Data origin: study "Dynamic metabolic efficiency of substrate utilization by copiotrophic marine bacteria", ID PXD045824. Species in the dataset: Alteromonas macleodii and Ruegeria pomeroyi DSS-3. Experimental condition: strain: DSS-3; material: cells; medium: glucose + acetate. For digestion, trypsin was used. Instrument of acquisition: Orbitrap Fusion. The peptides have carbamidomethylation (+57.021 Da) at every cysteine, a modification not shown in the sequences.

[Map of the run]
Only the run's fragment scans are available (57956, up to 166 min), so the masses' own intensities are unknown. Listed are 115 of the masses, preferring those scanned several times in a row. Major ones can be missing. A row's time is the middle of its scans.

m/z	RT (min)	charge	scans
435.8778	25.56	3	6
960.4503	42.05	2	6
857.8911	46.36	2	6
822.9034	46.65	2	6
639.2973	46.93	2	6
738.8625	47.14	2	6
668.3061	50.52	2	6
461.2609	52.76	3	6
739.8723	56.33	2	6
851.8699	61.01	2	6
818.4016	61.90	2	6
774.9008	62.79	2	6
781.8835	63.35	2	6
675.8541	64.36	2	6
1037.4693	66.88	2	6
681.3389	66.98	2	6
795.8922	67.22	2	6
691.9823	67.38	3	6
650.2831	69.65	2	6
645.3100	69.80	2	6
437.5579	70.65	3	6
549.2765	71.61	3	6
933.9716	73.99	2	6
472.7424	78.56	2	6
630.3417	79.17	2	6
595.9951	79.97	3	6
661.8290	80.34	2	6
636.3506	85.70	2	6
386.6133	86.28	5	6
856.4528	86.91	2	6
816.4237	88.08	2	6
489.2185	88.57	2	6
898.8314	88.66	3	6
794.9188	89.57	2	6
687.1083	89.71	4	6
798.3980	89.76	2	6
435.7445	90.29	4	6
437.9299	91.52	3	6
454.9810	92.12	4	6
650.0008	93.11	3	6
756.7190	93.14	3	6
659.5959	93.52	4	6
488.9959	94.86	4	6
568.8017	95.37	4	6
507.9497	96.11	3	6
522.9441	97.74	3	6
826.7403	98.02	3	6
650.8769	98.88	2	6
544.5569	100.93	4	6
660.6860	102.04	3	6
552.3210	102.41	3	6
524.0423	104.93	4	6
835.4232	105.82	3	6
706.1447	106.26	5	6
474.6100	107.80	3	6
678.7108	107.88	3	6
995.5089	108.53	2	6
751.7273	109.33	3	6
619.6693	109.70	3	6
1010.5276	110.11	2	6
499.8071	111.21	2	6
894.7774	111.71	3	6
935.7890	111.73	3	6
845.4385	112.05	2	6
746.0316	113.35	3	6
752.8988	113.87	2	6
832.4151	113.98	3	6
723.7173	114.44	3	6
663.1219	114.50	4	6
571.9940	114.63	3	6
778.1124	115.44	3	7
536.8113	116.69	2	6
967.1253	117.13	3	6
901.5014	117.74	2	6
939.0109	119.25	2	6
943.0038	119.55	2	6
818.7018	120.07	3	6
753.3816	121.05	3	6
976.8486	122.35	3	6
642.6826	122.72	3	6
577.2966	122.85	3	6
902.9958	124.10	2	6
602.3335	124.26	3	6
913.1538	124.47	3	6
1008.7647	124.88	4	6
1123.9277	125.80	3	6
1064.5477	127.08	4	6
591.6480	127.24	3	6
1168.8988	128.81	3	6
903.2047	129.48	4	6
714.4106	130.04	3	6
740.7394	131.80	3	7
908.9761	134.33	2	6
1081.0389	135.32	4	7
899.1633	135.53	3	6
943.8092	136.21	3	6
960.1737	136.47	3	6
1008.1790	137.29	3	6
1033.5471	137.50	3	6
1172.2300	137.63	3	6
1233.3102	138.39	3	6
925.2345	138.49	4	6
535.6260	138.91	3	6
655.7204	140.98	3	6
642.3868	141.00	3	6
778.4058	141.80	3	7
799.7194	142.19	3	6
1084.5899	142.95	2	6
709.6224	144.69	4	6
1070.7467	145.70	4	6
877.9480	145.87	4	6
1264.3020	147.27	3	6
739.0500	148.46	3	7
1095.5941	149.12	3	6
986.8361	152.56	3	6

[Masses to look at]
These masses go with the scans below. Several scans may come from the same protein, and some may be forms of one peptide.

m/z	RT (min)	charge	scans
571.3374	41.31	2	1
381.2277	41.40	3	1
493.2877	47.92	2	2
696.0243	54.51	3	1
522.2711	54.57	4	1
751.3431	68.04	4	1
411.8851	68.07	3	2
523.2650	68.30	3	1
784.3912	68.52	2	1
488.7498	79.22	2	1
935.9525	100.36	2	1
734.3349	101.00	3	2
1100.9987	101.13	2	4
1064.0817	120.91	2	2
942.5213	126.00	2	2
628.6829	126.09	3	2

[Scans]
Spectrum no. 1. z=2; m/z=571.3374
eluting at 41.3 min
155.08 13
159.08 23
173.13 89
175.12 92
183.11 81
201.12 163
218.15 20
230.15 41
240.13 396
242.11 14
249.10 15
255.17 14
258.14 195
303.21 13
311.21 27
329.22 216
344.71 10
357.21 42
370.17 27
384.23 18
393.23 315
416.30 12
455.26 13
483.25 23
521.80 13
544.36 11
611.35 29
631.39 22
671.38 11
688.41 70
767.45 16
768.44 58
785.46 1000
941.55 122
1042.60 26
Peptide call: VTGVPGSQLKR
Conf.: 0.99
From: Formate dehydrogenase, alpha subunit, putative (SPO1796, Q5LSH2)
Explained peaks:
internal-PG 155.08
internal-TG 159.08
a2 173.13
y1 175.12
b2-H2O 183.11
b2 201.12
a3 230.15
b3-H2O 240.13
internal-PGS 242.11
b3 258.14
y2 303.21
a4 329.22
y6++ 344.71
b4 357.21
internal-PGSQ 370.17
y7-H2O++ 384.23
y7++ 393.23
y3 416.30
internal-PGSQL 483.25
y10++ 521.80
y4 544.36
internal-PGSQLK 611.35
y5 631.39
y6-NH3 671.38
y6 688.41
y7-H2O 767.45
y7-NH3 768.44
y7 785.46
y9 941.55
y10 1042.60

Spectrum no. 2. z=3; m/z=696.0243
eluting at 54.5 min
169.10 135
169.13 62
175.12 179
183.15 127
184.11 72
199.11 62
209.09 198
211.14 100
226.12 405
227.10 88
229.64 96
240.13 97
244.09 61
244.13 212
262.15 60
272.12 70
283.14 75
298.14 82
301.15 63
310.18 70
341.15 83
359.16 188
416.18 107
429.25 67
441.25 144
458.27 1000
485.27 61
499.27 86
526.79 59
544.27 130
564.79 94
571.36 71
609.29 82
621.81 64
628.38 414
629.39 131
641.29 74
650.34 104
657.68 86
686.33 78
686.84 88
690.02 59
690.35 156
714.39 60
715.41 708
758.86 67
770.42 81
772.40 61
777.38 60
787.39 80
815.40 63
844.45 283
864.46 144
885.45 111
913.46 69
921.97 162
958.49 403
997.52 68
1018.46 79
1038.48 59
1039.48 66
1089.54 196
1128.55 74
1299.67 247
Peptide call: DKDGKDKPLMNESGIPVSR
Conf.: 0.99
From: Formate dehydrogenase, alpha subunit, putative (SPO1796, Q5LSH2)
Explained peaks:
y1 175.12
internal-PL-CO 183.15
internal-PL 211.14
b2-H2O 226.12
b2-NH3 227.10
y4++ 229.64
internal-NE 244.09
b2 244.13
y2 262.15
internal-KDG 301.15
b3-H2O 341.15
b3 359.16
b4 416.18
internal-KDGK 429.25
y4-NH3 441.25
y4 458.27
b9++ 499.27
b5 544.27
b10++ 564.79
y5 571.36
b11++ 621.81
y6 628.38
b6-H2O 641.29
y12++ 650.34
y18+++ 657.68
b12++ 686.33
prec-H2O+++ 690.02
prec-NH3+++ 690.35
y13++ 714.39
y7 715.41
b7 787.39
y8 844.45
y16++ 864.46
y17-NH3++ 913.46
y17++ 921.97
y9 958.49
b9 997.52
y10 1089.54
y12 1299.67

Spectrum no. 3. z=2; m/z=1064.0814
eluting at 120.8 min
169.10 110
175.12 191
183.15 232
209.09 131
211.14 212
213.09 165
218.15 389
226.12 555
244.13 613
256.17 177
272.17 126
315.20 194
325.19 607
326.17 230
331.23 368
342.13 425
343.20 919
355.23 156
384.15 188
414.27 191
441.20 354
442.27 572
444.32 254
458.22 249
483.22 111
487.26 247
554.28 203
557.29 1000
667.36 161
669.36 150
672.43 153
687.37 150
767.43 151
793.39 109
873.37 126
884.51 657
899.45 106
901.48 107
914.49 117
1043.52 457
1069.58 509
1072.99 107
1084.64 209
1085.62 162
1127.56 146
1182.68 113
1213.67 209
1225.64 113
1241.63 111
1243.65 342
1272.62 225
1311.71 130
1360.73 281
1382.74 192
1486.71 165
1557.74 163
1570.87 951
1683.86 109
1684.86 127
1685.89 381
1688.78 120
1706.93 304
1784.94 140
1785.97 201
Peptide call: DKVVDPLFESLPDEVIIAK
Conf.: 0.99
From: Formate dehydrogenase, alpha subunit, putative (SPO1796, Q5LSH2)
Explained peaks:
internal-PL-CO 183.15
internal-PL 211.14
internal-DP 213.09
y2 218.15
b2-H2O 226.12
b2 244.13
a3 315.20
b3-H2O 325.19
b3-NH3 326.17
y3 331.23
internal-PDE 342.13
b3 343.20
a4 414.27
internal-PDEV 441.20
b4 442.27
y4 444.32
internal-PLFE 487.26
internal-PDEVI 554.28
b5 557.29
internal-PDEVII 667.36
y6 672.43
internal-PLFESL 687.37
b7 767.43
y8 884.51
b8 914.49
y11 1213.67
b11-H2O 1225.64
b11 1243.65
y12 1360.73
y14 1570.87
b15 1683.86
b15 isotope 1684.86
y15 1685.89

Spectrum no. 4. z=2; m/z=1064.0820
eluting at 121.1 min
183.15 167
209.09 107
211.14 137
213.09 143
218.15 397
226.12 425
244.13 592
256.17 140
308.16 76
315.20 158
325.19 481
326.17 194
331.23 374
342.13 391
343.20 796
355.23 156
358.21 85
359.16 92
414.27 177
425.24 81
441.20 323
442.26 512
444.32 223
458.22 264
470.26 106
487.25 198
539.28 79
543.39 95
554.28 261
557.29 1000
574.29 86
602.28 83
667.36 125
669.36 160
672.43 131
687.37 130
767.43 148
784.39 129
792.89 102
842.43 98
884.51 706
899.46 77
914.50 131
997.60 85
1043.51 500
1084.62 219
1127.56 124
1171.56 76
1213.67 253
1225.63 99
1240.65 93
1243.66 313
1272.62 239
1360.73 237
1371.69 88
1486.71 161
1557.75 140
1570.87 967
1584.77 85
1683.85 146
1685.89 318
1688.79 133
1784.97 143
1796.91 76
The same precursor as scan 3 and at about the same time. The peaks in common include scan 3's y3, y4, y6, y8, y11, y12, y14 and y15.
Peptide call: DKVVDPLFESLPDEVIIAK
Conf.: 0.99
From: Formate dehydrogenase, alpha subunit, putative (SPO1796, Q5LSH2)
Explained peaks:
internal-PL-CO 183.15
internal-PL 211.14
internal-DP 213.09
y2 218.15
b2-H2O 226.12
b2 244.13
a3 315.20
b3-H2O 325.19
b3-NH3 326.17
y3 331.23
internal-PDE 342.13
b3 343.20
internal-PLF 358.21
a4 414.27
b4-NH3 425.24
internal-PDEV 441.20
b4 442.26
y4 444.32
internal-PLFE 487.25
b5-H2O 539.28
y5 543.39
internal-PDEVI 554.28
b5 557.29
internal-PLFES 574.29
internal-PDEVII 667.36
y6 672.43
internal-PLFESL 687.37
b7 767.43
b14-NH3++ 784.39
b14++ 792.89
b15++ 842.43
y8 884.51
b8 914.50
y10 1084.62
y11 1213.67
b11-H2O 1225.63
b11 1243.66
y12 1360.73
y14 1570.87
b14 1584.77
b15 1683.85
y15 1685.89
y16 1784.97

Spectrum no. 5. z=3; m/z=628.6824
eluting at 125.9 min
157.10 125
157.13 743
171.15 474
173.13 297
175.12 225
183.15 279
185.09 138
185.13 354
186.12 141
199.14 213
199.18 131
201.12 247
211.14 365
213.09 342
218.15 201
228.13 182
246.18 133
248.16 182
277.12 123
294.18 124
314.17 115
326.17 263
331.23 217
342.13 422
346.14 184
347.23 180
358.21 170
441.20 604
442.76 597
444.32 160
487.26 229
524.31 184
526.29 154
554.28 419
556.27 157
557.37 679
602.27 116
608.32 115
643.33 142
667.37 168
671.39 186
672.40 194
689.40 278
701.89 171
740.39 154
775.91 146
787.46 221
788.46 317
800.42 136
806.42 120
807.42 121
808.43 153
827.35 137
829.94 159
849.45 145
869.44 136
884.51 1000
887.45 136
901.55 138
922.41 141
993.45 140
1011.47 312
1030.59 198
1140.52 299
Against scan 3, this peptide measures about 243.12 Da lighter. Shared peaks include scan 3's y2, y3, y4 and y8. Shifted by that mass: that scan's b4 to 199.14 (b2 here), b5 to 314.17 (b3 here), b7 to 524.31 (b5 here).
Peptide call: VVDPLFESLPDEVIIAK
Conf.: 0.99
From: Formate dehydrogenase, alpha subunit, putative (SPO1796, Q5LSH2)
Explained peaks:
a2 171.15
b2 199.14
y2-NH3 201.12
y2 218.15
b3 314.17
internal-DPL 326.17
y3 331.23
internal-PDE 342.13
internal-PLF 358.21
internal-PDEV 441.20
y8++ 442.76
y4 444.32
internal-PLFE 487.26
b5 524.31
internal-PDEVI 554.28
internal-PDEVII 667.37
y7 787.46
b7 800.42
b8-H2O 869.44
y8 884.51
b8 887.45
Apparently also in the isolation window: GVINVGDSIEIVGIRDTK, charge 3, m/z 629.02; its peaks: b2 157.10, y2 248.16, y6 689.40, y7 788.46, y8 901.55, y9 1030.59

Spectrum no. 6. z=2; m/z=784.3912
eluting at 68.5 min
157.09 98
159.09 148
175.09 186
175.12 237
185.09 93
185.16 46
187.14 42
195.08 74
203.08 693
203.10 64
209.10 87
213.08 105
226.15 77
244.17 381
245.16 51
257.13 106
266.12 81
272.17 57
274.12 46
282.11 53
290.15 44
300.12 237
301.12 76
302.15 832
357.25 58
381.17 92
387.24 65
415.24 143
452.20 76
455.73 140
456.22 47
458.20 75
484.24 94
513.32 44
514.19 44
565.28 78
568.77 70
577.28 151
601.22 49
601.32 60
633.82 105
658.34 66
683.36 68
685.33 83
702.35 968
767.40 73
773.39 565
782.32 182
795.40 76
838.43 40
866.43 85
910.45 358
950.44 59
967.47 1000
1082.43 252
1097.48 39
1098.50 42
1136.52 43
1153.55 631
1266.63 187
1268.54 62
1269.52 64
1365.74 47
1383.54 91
Peptide call: AMVLWGHAPNSQTR
Conf.: 0.99
From: Formate dehydrogenase, alpha subunit, putative (SPO1796, Q5LSH2)
Explained peaks:
internal-GHA 266.12
b3 302.15
internal-WGH 381.17
b4 415.24
internal-WGHA 452.20
y8++ 455.73
y9++ 484.24
y10-NH3++ 568.77
y10++ 577.28
b5 601.32
y11++ 633.82
b6 658.34
y12++ 683.36
y6-NH3 685.33
y6 702.35
a7 767.40
y7 773.39
b7 795.40
b8 866.43
y8 910.45
y9-NH3 950.44
y9 967.47
y10-NH3 1136.52
y10 1153.55
y11 1266.63
Apparently also in the isolation window: SPDWDGQGCFQDR, charge 2, m/z 784.32; its peaks: y2 290.15, b3 300.12, b5 601.22, y6 782.32, y9 1082.43, y11 1383.54

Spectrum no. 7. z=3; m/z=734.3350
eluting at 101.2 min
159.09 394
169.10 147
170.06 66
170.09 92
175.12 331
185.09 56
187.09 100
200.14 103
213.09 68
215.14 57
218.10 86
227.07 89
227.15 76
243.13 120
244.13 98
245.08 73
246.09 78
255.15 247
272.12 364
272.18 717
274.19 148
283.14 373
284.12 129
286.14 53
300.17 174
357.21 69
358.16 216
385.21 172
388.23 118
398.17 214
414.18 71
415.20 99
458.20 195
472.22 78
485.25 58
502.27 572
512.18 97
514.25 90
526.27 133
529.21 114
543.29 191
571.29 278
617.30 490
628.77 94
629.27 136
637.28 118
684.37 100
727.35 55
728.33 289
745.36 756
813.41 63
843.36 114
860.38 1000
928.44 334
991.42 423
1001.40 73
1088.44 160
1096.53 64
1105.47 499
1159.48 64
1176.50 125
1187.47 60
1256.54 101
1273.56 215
Peptide call: WIDGVLEDPANMDQDNNVR
Conf.: 0.99
From: Formate dehydrogenase, alpha subunit, putative (SPO1796, Q5LSH2)
Explained peaks:
W immonium 159.09
internal-PA 169.10
y1 175.12
internal-DP-CO 185.09
internal-DP 213.09
internal-LE-CO 215.14
internal-NM-CO 218.10
internal-ED-H2O 227.07
internal-LE 243.13
internal-ED 245.08
internal-NM 246.09
internal-DGV 272.12
a2 272.18
y2 274.19
internal-PAN 283.14
internal-IDG 286.14
b2 300.17
internal-LED 358.16
internal-IDGV 385.21
y3 388.23
internal-DPAN 398.17
internal-PANM 414.18
b3 415.20
b4 472.22
y4-NH3 485.25
y4 502.27
internal-PANMD 529.21
a5 543.29
b5 571.29
y5 617.30
y11-NH3++ 628.77
y11-NH3++ isotope 629.27
y11++ 637.28
b6 684.37
y6-H2O 727.35
prec-H2O+++ 728.33
y6 745.36
b7 813.41
y7-NH3 843.36
y7 860.38
b8 928.44
y8 991.42
y9-NH3 1088.44
b10 1096.53
y9 1105.47
y10-NH3 1159.48
y10 1176.50
y11-NH3 1256.54
y11 1273.56

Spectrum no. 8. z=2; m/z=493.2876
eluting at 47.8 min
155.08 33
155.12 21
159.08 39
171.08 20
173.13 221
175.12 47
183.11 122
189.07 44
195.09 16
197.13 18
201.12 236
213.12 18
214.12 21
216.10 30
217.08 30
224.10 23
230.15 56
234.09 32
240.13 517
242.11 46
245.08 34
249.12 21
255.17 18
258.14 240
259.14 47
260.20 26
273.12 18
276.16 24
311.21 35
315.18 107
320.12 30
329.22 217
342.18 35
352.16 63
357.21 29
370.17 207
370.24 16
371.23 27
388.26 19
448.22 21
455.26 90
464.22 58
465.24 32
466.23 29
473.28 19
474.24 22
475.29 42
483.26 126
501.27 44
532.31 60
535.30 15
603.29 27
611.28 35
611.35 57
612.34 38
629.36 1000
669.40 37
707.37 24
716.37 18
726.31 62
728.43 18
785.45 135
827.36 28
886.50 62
Against scan 1, this peptide measures about 156.10 Da lighter. The peaks in common include that scan's b2, b3 and b4. Shifted by that mass, divided by the ion's charge: scan 1's y3 to 260.20 (y2 here), y5 to 475.29 (y4 here), y6 to 532.31 (y5 here), y7 to 629.36 (y6 here), y7++ to 315.18 (y6++ here).
Peptide call: VTGVPGSQLK
Conf.: 0.99
From: Formate dehydrogenase, alpha subunit, putative (SPO1796, Q5LSH2)
Explained peaks:
internal-PG 155.08
internal-TG 159.08
a2 173.13
b2-H2O 183.11
internal-VP 197.13
b2 201.12
internal-SQ 216.10
internal-PGS-H2O 224.10
a3 230.15
b3-H2O 240.13
internal-PGS 242.11
b3 258.14
y2 260.20
internal-GSQ 273.12
y6++ 315.18
a4 329.22
b4 357.21
internal-PGSQ 370.17
y3-NH3 371.23
y4 475.29
internal-PGSQL 483.26
y5 532.31
y6-H2O 611.35
y6 629.36
y7 728.43
y8 785.45
y9 886.50

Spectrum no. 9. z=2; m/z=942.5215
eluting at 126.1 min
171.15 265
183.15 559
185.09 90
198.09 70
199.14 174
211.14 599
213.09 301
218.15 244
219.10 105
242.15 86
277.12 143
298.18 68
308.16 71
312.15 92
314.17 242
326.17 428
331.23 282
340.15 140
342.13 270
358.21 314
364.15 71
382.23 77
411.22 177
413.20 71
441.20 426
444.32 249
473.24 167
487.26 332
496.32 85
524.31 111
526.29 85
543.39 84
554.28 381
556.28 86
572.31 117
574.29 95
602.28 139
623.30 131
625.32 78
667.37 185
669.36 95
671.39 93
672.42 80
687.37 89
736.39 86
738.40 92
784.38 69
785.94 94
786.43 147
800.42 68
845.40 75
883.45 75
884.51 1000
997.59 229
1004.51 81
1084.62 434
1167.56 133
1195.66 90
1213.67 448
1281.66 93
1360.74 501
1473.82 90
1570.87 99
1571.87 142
Same neutral mass as scan 5, in a different charge state and at about the same time. Shared peaks include scan 5's b2, b3, b5, b7, y2, y3, y4 and y8.
Peptide call: VVDPLFESLPDEVIIAK
Conf.: 0.99
From: Formate dehydrogenase, alpha subunit, putative (SPO1796, Q5LSH2)
Explained peaks:
a2 171.15
internal-PL-CO 183.15
internal-DP-CO 185.09
b2 199.14
internal-PL 211.14
internal-DP 213.09
y2 218.15
internal-FE 277.12
internal-SLP 298.18
internal-VDP 312.15
b3 314.17
internal-DPL 326.17
y3 331.23
internal-PDE 342.13
internal-PLF 358.21
internal-FES 364.15
b4 411.22
internal-SLPD 413.20
internal-PDEV 441.20
y4 444.32
internal-DPLF 473.24
internal-PLFE 487.26
a5 496.32
b5 524.31
y5 543.39
internal-PDEVI 554.28
internal-PLFES 574.29
internal-PDEVII 667.37
internal-PLFESL 687.37
y14++ 785.94
b7 800.42
y8 884.51
y9 997.59
y10 1084.62
y11-H2O 1195.66
y11 1213.67
y12 1360.74
y13 1473.82
y14 1570.87
y14 isotope 1571.87

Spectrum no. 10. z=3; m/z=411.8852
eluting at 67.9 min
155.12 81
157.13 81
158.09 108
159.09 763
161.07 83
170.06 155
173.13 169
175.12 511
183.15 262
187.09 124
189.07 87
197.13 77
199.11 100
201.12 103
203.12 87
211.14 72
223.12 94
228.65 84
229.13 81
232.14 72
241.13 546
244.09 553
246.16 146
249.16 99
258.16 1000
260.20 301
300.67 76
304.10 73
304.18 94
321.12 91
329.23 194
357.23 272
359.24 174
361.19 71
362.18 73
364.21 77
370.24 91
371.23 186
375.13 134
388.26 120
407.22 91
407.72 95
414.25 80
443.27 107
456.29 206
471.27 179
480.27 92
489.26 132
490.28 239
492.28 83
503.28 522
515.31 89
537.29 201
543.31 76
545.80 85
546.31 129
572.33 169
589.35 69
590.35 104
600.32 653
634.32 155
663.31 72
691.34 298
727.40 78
Peptide call: TRVWGMDQIK
Conf.: 0.99
From: Formate dehydrogenase, alpha subunit, putative (SPO1796, Q5LSH2)
Explained peaks:
W immonium 159.09
internal-GM-CO 161.07
internal-GM 189.07
b2-NH3 241.13
internal-DQ 244.09
b2 258.16
y2 260.20
b5++ 300.67
internal-GMD 304.10
a3 329.23
b3 357.23
y3-H2O 370.24
y3-NH3 371.23
internal-MDQ 375.13
y3 388.26
y4 503.28
a4 515.31
b4 543.31
a5 572.33
b5 600.32
y5 634.32
y6 691.34

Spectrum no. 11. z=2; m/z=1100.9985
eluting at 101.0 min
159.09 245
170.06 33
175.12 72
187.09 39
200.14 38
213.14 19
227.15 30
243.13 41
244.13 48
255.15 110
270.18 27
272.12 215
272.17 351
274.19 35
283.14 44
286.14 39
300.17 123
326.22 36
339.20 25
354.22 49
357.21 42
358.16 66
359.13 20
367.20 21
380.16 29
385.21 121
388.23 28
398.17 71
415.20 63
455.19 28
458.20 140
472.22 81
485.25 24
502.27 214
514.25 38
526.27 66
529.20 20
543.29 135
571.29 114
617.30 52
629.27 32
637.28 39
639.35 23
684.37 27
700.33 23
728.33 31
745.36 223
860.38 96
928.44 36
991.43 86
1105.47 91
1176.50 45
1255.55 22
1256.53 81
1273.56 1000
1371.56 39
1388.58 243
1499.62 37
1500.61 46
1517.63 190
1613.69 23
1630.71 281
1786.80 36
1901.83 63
The same neutral mass as scan 7, in a different charge state and at about the same time. The peaks in common include scan 7's y5, y6, y7, y8, y9, y10, y11 and y11++.
Peptide call: WIDGVLEDPANMDQDNNVR
Conf.: 0.99
From: Formate dehydrogenase, alpha subunit, putative (SPO1796, Q5LSH2)
Explained peaks:
W immonium 159.09
y1 175.12
internal-LE 243.13
internal-GVL 270.18
internal-DGV 272.12
a2 272.17
y2 274.19
internal-PAN 283.14
internal-IDG 286.14
b2 300.17
internal-LED 358.16
internal-IDGV 385.21
y3 388.23
b3 415.20
b4 472.22
y4-NH3 485.25
y4 502.27
internal-PANMD 529.20
a5 543.29
b5 571.29
y5 617.30
y11++ 637.28
b6 684.37
y6-NH3 728.33
y6 745.36
y7 860.38
b8 928.44
y8 991.43
y9 1105.47
y10 1176.50
y11-H2O 1255.55
y11-NH3 1256.53
y11 1273.56
y12-NH3 1371.56
y12 1388.58
y13-H2O 1499.62
y13-NH3 1500.61
y13 1517.63
y14-NH3 1613.69
y14 1630.71
y16 1786.80
y17 1901.83

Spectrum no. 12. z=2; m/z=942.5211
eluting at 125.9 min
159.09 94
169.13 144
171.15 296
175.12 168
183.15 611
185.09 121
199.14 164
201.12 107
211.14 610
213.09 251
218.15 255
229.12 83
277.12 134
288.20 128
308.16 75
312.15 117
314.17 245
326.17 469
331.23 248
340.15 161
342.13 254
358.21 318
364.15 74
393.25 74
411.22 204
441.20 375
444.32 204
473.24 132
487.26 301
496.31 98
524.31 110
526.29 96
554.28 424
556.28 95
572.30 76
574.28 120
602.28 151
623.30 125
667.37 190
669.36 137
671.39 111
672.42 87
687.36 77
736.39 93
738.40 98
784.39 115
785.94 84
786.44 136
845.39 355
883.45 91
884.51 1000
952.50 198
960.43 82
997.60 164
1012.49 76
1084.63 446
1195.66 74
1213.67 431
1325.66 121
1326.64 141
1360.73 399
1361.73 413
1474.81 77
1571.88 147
The same precursor as scan 9 and at about the same time. Recurring here: that scan's y3, y4, y8, y9, y10, y11, y12 and y14++.
Peptide call: VVDPLFESLPDEVIIAK
Conf.: 0.99
From: Formate dehydrogenase, alpha subunit, putative (SPO1796, Q5LSH2)
Explained peaks:
a2 171.15
b2 199.14
y2-NH3 201.12
y2 218.15
internal-VDP 312.15
b3 314.17
internal-DPL 326.17
y3 331.23
internal-PDE 342.13
internal-PLF 358.21
internal-FES 364.15
b4 411.22
internal-PDEV 441.20
y4 444.32
internal-DPLF 473.24
internal-PLFE 487.26
a5 496.31
b5 524.31
internal-PDEVI 554.28
internal-PDEVII 667.37
y14++ 785.94
y14++ isotope 786.44
y8 884.51
y9 997.60
y10 1084.63
y11-H2O 1195.66
y11 1213.67
y12 1360.73
y12 isotope 1361.73

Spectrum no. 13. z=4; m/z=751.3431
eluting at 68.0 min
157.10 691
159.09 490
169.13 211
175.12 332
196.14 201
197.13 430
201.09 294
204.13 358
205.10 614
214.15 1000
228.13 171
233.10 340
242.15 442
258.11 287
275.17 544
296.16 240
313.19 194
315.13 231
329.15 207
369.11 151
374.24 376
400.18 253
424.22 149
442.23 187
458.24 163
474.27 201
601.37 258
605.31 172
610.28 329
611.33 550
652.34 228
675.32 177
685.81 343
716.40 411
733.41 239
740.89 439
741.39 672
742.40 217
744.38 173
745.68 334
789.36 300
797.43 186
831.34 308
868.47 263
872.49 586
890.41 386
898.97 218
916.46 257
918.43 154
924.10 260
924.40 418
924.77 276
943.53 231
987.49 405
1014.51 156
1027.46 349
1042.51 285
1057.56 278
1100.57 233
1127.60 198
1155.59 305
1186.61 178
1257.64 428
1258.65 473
Peptide call: TMANNRPGTVIWCMGGTQHTNGNNNTR
Conf.: 0.90
From: Formate dehydrogenase, alpha subunit, putative (SPO1796, Q5LSH2)
Explained peaks:
W immonium 159.09
y1 175.12
a2 205.10
b2 233.10
y6 675.32
y13++ 685.81
y7 789.36
y15++ 831.34
y8 890.41
y25+++ 924.10
a10 1014.51
y9 1027.46
b10 1042.51
a11 1127.60
b11 1155.59
Apparently also in the isolation window: QIAENAGVDGAVVAGK, charge 2, m/z 749.89; its peaks: y2 204.13, b2 242.15, y3 275.17, b3 313.19, y4 374.24, b4 442.23, y7 601.37, y8 716.40, y10 872.49, y12 1057.56, y13 1186.61, y14 1257.64

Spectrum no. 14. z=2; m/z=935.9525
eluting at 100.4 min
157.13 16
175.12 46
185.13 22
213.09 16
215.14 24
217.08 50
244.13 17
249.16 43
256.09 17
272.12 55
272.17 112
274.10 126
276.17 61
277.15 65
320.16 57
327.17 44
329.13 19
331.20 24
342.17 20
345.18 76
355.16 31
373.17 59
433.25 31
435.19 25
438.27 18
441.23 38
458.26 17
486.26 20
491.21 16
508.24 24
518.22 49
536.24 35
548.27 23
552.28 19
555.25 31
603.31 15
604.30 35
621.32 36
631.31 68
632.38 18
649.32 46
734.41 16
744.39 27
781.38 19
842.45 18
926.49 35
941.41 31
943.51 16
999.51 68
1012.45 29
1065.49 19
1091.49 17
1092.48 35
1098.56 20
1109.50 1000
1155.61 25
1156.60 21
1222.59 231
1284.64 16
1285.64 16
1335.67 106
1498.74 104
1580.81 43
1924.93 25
Peptide call: TDGVYLLPACTQFETR
Conf.: 0.99
From: Formate dehydrogenase, alpha subunit, putative (SPO1796, Q5LSH2)
Explained peaks:
y1 175.12
b2 217.08
internal-YL-CO 249.16
b3-H2O 256.09
internal-DGV 272.12
b3 274.10
y2 276.17
internal-YL 277.15
internal-GVY 320.16
internal-PAC 329.13
a4 345.18
b4-H2O 355.16
b4 373.17
internal-GVYL 433.25
internal-DGVY 435.19
a5 508.24
b5-H2O 518.22
b5 536.24
y4 552.28
y9++ 555.25
a6 621.32
b6-H2O 631.31
b6 649.32
b7-H2O 744.39
y6 781.38
y7 941.41
y8 1012.45
y9-H2O 1091.49
y9-NH3 1092.48
y9 1109.50
y10 1222.59
y11 1335.67
y12 1498.74

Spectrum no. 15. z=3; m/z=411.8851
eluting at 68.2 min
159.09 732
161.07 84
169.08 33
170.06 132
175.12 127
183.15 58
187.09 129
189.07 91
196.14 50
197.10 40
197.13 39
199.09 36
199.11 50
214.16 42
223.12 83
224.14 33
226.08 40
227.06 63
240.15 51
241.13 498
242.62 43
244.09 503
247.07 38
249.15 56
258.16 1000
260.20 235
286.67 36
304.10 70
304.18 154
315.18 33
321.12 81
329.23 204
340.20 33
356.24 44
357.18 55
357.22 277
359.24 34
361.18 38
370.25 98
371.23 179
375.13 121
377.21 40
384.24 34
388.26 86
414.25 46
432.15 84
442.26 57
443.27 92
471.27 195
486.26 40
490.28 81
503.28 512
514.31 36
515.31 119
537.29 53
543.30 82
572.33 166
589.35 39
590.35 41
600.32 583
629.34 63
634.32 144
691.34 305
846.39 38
Same precursor as scan 10 and at about the same time. Shared peaks include that scan's b3, b4, b5, y2, y3, y4, y5 and y6.
Peptide call: TRVWGMDQIK
Conf.: 0.99
From: Formate dehydrogenase, alpha subunit, putative (SPO1796, Q5LSH2)
Explained peaks:
W immonium 159.09
internal-GM-CO 161.07
internal-GM 189.07
b2-H2O 240.15
b2-NH3 241.13
internal-DQ 244.09
internal-MD 247.07
b2 258.16
y2 260.20
internal-GMD 304.10
a3 329.23
b3-NH3 340.20
b6-H2O++ 357.18
b3 357.22
y3-H2O 370.25
y3-NH3 371.23
internal-MDQ 375.13
y3 388.26
internal-GMDQ 432.15
internal-RVW 442.26
y4-NH3 486.26
y4 503.28
a4 515.31
b4 543.30
a5 572.33
b5 600.32
y5 634.32
y6 691.34
b7 846.39

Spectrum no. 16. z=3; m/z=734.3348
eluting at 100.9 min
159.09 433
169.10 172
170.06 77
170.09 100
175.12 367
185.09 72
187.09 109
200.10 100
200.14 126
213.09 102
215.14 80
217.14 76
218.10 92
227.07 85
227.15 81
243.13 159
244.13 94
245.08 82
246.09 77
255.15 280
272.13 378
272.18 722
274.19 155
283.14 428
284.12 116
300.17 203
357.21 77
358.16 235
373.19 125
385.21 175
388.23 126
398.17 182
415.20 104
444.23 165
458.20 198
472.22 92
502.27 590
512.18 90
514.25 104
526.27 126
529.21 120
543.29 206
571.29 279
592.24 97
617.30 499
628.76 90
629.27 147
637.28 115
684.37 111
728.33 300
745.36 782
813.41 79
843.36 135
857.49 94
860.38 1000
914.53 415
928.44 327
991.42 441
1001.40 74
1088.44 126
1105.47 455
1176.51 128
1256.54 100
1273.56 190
The same neutral mass as scan 11, in a different charge state and at about the same time. Shared peaks include that scan's y5, y6, y7, y8, y9, y10, y11 and y11++.
Peptide call: WIDGVLEDPANMDQDNNVR
Conf.: 0.99
From: Formate dehydrogenase, alpha subunit, putative (SPO1796, Q5LSH2)
Explained peaks:
W immonium 159.09
internal-PA 169.10
y1 175.12
internal-DP-CO 185.09
internal-DP 213.09
internal-LE-CO 215.14
internal-NM-CO 218.10
internal-ED-H2O 227.07
internal-LE 243.13
internal-ED 245.08
internal-NM 246.09
internal-DGV 272.13
a2 272.18
y2 274.19
internal-PAN 283.14
b2 300.17
internal-LED 358.16
internal-IDGV 385.21
y3 388.23
internal-DPAN 398.17
b3 415.20
b4 472.22
y4 502.27
internal-PANMD 529.21
a5 543.29
b5 571.29
y5 617.30
y11-NH3++ 628.76
y11++ 637.28
b6 684.37
prec-H2O+++ 728.33
y6 745.36
b7 813.41
y7-NH3 843.36
y7 860.38
b8 928.44
y8 991.42
y9-NH3 1088.44
y9 1105.47
y10 1176.51
y11-NH3 1256.54
y11 1273.56

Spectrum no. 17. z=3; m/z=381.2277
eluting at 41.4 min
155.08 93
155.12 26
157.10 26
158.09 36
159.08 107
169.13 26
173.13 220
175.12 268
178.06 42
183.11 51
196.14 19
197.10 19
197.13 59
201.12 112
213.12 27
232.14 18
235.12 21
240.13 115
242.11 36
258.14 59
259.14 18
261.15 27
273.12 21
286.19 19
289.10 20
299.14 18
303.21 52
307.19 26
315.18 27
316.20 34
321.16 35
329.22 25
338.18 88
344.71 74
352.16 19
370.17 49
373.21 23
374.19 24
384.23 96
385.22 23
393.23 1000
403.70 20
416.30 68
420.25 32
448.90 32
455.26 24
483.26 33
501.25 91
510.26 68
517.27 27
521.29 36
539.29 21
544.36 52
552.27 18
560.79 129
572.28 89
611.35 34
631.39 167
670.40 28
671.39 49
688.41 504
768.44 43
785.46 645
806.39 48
Same neutral mass as scan 1, at another charge and at about the same time. The peaks in common include that scan's y2, y3, y4, y5, y6, y6++, y7 and y7++.
Peptide call: VTGVPGSQLKR
Conf.: 0.99
From: Formate dehydrogenase, alpha subunit, putative (SPO1796, Q5LSH2)
Explained peaks:
internal-PG 155.08
internal-GV 157.10
y1-NH3 158.09
internal-TG 159.08
internal-VP-CO 169.13
a2 173.13
y1 175.12
b2-H2O 183.11
internal-VP 197.13
b2 201.12
b3-H2O 240.13
internal-PGS 242.11
b3 258.14
internal-GSQ 273.12
y2-NH3 286.19
y2 303.21
y5-H2O++ 307.19
y5++ 316.20
y6++ 344.71
internal-PGSQ 370.17
y7-H2O++ 384.23
y7++ 393.23
y3 416.30
internal-PGSQL 483.26
y4 544.36
internal-PGSQLK 611.35
y5 631.39
y6-H2O 670.40
y6-NH3 671.39
y6 688.41
y7-NH3 768.44
y7 785.46

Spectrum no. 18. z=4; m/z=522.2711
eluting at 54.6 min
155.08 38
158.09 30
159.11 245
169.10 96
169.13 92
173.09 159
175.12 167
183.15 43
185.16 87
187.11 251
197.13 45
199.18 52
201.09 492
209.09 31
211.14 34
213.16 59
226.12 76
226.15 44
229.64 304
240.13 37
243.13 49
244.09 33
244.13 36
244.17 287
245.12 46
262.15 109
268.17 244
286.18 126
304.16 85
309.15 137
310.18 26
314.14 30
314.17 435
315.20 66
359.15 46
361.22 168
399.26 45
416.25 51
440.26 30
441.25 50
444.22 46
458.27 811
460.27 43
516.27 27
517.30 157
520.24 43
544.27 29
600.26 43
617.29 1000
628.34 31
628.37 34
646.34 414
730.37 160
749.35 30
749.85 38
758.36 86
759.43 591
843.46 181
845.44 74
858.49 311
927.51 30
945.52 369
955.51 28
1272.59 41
The same neutral mass as scan 2, at another charge and at about the same time. The peaks in common include scan 2's b2, b3, b5, y1, y2, y4, y4++ and y6.
Peptide call: DKDGKDKPLMNESGIPVSR
Conf.: 0.99
From: Formate dehydrogenase, alpha subunit, putative (SPO1796, Q5LSH2)
Explained peaks:
y1-NH3 158.09
y1 175.12
b2-H2O 226.12
y4++ 229.64
b2 244.13
y2-NH3 245.12
y2 262.15
internal-GIP 268.17
b3 359.15
y3 361.22
y4-H2O 440.26
y4-NH3 441.25
y4 458.27
b5 544.27
y6 628.37
b14-H2O++ 749.35
b14-NH3++ 749.85
b14++ 758.36
Apparently also in the isolation window: VSVLETTAPK, charge 2, m/z 522.80; its peaks: b2 187.11, y2 244.17, b3 286.18, y3 315.20, b4 399.26, y4 416.25, y5 517.30, y6 646.34, y7 759.43, y8 858.49, y9 945.52

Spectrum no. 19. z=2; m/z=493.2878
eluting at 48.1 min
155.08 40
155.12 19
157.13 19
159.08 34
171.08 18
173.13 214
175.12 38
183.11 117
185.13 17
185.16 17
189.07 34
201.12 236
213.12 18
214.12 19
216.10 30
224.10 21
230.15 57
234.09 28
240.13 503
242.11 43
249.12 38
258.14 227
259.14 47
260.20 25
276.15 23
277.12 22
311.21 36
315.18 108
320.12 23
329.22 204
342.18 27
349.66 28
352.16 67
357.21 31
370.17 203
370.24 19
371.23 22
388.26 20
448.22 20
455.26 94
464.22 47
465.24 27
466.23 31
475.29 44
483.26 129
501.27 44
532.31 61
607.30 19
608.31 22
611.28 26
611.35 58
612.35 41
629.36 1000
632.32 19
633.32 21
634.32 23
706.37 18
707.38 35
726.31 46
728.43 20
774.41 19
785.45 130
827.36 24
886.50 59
Same precursor as scan 8 and at about the same time. Shared peaks include that scan's y2, y4, y5, y6, y6++, y7, y8 and y9.
Peptide call: VTGVPGSQLK
Conf.: 0.99
From: Formate dehydrogenase, alpha subunit, putative (SPO1796, Q5LSH2)
Explained peaks:
internal-PG 155.08
internal-TG 159.08
a2 173.13
b2-H2O 183.11
b2 201.12
internal-SQ 216.10
internal-PGS-H2O 224.10
a3 230.15
b3-H2O 240.13
internal-PGS 242.11
b3 258.14
y2 260.20
y6++ 315.18
a4 329.22
b4 357.21
internal-PGSQ 370.17
y3-NH3 371.23
y3 388.26
y4 475.29
internal-PGSQL 483.26
y5 532.31
y6-H2O 611.35
y6 629.36
y7 728.43
y8 785.45
y9 886.50

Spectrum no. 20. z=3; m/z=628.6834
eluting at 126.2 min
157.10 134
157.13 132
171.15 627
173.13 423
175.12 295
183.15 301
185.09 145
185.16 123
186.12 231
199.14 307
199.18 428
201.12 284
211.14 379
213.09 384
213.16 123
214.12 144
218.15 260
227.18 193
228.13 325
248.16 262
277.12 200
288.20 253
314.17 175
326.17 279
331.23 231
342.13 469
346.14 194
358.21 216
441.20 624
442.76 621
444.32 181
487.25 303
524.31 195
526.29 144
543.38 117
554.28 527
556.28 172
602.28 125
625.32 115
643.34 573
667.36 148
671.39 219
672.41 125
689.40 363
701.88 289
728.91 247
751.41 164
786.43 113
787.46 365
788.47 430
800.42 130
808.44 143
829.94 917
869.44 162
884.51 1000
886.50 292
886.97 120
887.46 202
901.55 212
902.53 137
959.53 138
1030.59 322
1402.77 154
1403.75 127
Same neutral mass as scan 9, at another charge and at about the same time. Recurring here: that scan's b3, b5, b7, y2, y3, y4, y5 and y8.
Peptide call: VVDPLFESLPDEVIIAK
Conf.: 0.99
From: Formate dehydrogenase, alpha subunit, putative (SPO1796, Q5LSH2)
Explained peaks:
a2 171.15
b2 199.14
y2-NH3 201.12
y2 218.15
b3 314.17
internal-DPL 326.17
y3 331.23
internal-PDE 342.13
internal-PLF 358.21
internal-PDEV 441.20
y8++ 442.76
y4 444.32
internal-PLFE 487.25
b5 524.31
y5 543.38
internal-PDEVI 554.28
internal-PDEVII 667.36
y7 787.46
b7 800.42
b8-H2O 869.44
y8 884.51
b8 887.46
Apparently also in the isolation window: GVINVGDSIEIVGIRDTK, charge 3, m/z 629.02; its peaks: b2 157.10, y2 248.16, y6 689.40, y7 788.47, y8 901.55, y9 1030.59

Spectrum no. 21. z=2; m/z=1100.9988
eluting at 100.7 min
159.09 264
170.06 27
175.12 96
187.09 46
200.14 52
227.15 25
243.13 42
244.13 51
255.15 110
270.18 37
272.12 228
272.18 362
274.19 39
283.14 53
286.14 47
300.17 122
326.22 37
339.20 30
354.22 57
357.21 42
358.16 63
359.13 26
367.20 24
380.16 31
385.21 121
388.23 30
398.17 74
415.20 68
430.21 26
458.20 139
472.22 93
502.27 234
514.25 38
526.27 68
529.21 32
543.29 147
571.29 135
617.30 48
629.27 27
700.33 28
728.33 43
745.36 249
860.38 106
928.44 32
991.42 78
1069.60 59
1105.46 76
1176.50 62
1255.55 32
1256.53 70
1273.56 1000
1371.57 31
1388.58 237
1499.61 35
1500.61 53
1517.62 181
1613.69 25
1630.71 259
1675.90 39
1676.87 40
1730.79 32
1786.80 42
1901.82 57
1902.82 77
The same neutral mass as scan 7, at another charge and at about the same time. Recurring here: that scan's y4, y5, y6, y7, y8, y9, y10 and y11.
Peptide call: WIDGVLEDPANMDQDNNVR
Conf.: 0.99
From: Formate dehydrogenase, alpha subunit, putative (SPO1796, Q5LSH2)
Explained peaks:
W immonium 159.09
y1 175.12
internal-LE 243.13
internal-GVL 270.18
internal-DGV 272.12
a2 272.18
y2 274.19
internal-IDG 286.14
b2 300.17
internal-LED 358.16
internal-IDGV 385.21
y3 388.23
b3 415.20
b4 472.22
y4 502.27
internal-PANMD 529.21
a5 543.29
b5 571.29
y5 617.30
y6-NH3 728.33
y6 745.36
y7 860.38
b8 928.44
y8 991.42
y9 1105.46
y10 1176.50
y11-H2O 1255.55
y11-NH3 1256.53
y11 1273.56
y12 1388.58
y13-H2O 1499.61
y13-NH3 1500.61
y13 1517.62
y14-NH3 1613.69
y14 1630.71
y16 1786.80
y17 1901.82
y17 isotope 1902.82

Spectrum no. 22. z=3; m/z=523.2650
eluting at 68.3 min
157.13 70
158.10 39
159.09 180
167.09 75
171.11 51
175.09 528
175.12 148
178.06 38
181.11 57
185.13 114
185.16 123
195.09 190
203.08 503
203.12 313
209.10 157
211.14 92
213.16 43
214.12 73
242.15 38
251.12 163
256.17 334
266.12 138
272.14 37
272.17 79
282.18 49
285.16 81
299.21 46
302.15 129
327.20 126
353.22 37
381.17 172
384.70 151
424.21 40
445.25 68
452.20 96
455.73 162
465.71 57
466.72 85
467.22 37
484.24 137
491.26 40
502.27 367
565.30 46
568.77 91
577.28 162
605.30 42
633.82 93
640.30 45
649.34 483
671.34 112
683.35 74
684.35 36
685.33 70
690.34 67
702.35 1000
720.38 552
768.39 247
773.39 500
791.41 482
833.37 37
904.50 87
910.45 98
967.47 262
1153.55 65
The same neutral mass as scan 6, in a different charge state and at about the same time. The peaks in common include that scan's y8, y8++, y9, y9++, y10, y10++, y11++ and y12++.
Peptide call: AMVLWGHAPNSQTR
Conf.: 0.99
From: Formate dehydrogenase, alpha subunit, putative (SPO1796, Q5LSH2)
Explained peaks:
W immonium 159.09
internal-GH-CO 167.09
a2 175.09
y1 175.12
internal-HA-CO 181.11
internal-VL-CO 185.16
internal-GH 195.09
b2 203.08
internal-HA 209.10
internal-VL 213.16
internal-GHA 266.12
b3 302.15
internal-WGH 381.17
internal-WGHA 452.20
y8++ 455.73
y9++ 484.24
y4 491.26
y10-NH3++ 568.77
y10++ 577.28
y5 605.30
y11++ 633.82
y12++ 683.35
y6-H2O 684.35
y6-NH3 685.33
y6 702.35
y7 773.39
y8 910.45
y9 967.47
y10 1153.55
Apparently also in the isolation window: AALAAFGGVNR, charge 2, m/z 523.79; its peaks: b3 256.17, b4 327.20, y4 445.25, y5 502.27, y6 649.34, y7 720.38, y8 791.41, y9 904.50

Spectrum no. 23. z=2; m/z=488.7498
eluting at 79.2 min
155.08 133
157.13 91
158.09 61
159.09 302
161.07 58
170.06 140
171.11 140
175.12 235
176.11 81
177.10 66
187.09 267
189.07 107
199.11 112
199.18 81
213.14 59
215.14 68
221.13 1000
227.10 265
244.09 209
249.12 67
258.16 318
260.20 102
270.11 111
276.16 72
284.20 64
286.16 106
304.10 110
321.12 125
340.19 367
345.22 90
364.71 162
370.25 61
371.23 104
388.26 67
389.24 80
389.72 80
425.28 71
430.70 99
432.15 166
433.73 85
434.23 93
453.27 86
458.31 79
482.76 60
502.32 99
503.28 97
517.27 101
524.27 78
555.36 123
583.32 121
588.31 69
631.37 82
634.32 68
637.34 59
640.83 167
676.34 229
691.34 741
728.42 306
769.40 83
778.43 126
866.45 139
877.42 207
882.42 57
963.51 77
Against scan 15, this peptide measures about 257.15 Da lighter. Recurring here: that scan's y2, y3, y5 and y6. Moved by the same mass: that scan's b4 to 286.16 (b2 here).
Peptide call: VWGMDQIK
Conf.: 0.99
From: Formate dehydrogenase, alpha subunit, putative (SPO1796, Q5LSH2)
Explained peaks:
W immonium 159.09
a2 258.16
y2 260.20
b2 286.16
internal-GMD 304.10
y3-H2O 370.25
y3-NH3 371.23
y3 388.26
y7-NH3++ 430.70
internal-GMDQ 432.15
y5 634.32
y6 691.34
y7 877.42
Apparently also in the isolation window: LGLITPPPHTWTK, charge 3, m/z 487.61; its peaks: b2 171.11, b3 284.20, y6 769.40, y7 866.45, y8 963.51

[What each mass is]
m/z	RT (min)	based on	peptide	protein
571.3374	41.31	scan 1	VTGVPGSQLKR	Formate dehydrogenase, alpha subunit, putative (Q5LSH2)
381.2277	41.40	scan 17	VTGVPGSQLKR	Formate dehydrogenase, alpha subunit, putative (Q5LSH2)
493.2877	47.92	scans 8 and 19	VTGVPGSQLK	Formate dehydrogenase, alpha subunit, putative (Q5LSH2)
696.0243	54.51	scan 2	DKDGKDKPLMNESGIPVSR	Formate dehydrogenase, alpha subunit, putative (Q5LSH2)
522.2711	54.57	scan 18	DKDGKDKPLMNESGIPVSR	Formate dehydrogenase, alpha subunit, putative (Q5LSH2)
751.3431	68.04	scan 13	TMANNRPGTVIWCMGGTQHTNGNNNTR	Formate dehydrogenase, alpha subunit, putative (Q5LSH2)
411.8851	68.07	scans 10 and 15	TRVWGMDQIK	Formate dehydrogenase, alpha subunit, putative (Q5LSH2)
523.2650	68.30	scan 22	AMVLWGHAPNSQTR	Formate dehydrogenase, alpha subunit, putative (Q5LSH2)
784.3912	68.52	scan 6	AMVLWGHAPNSQTR	Formate dehydrogenase, alpha subunit, putative (Q5LSH2)
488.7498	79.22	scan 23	VWGMDQIK	Formate dehydrogenase, alpha subunit, putative (Q5LSH2)
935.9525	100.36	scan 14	TDGVYLLPACTQFETR	Formate dehydrogenase, alpha subunit, putative (Q5LSH2)
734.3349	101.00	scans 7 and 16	WIDGVLEDPANMDQDNNVR	Formate dehydrogenase, alpha subunit, putative (Q5LSH2)
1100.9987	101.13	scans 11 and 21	WIDGVLEDPANMDQDNNVR	Formate dehydrogenase, alpha subunit, putative (Q5LSH2)
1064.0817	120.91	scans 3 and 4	DKVVDPLFESLPDEVIIAK	Formate dehydrogenase, alpha subunit, putative (Q5LSH2)
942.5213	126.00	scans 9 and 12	VVDPLFESLPDEVIIAK	Formate dehydrogenase, alpha subunit, putative (Q5LSH2)
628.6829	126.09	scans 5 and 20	VVDPLFESLPDEVIIAK	Formate dehydrogenase, alpha subunit, putative (Q5LSH2)

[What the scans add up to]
- Scans 1, 2, 3, 4, 5, 6, 7, 8, 9, 10, 11, 12, 13, 14, 15, 16, 17, 18, 19, 20, 21, 22 and 23: 11 peptides of Formate dehydrogenase, alpha subunit, putative (SPO1796, Q5LSH2). These scans cover residues 306-315, 329-339, 343-369, 444-495, 526-541 and 555-573 of its 964 residues.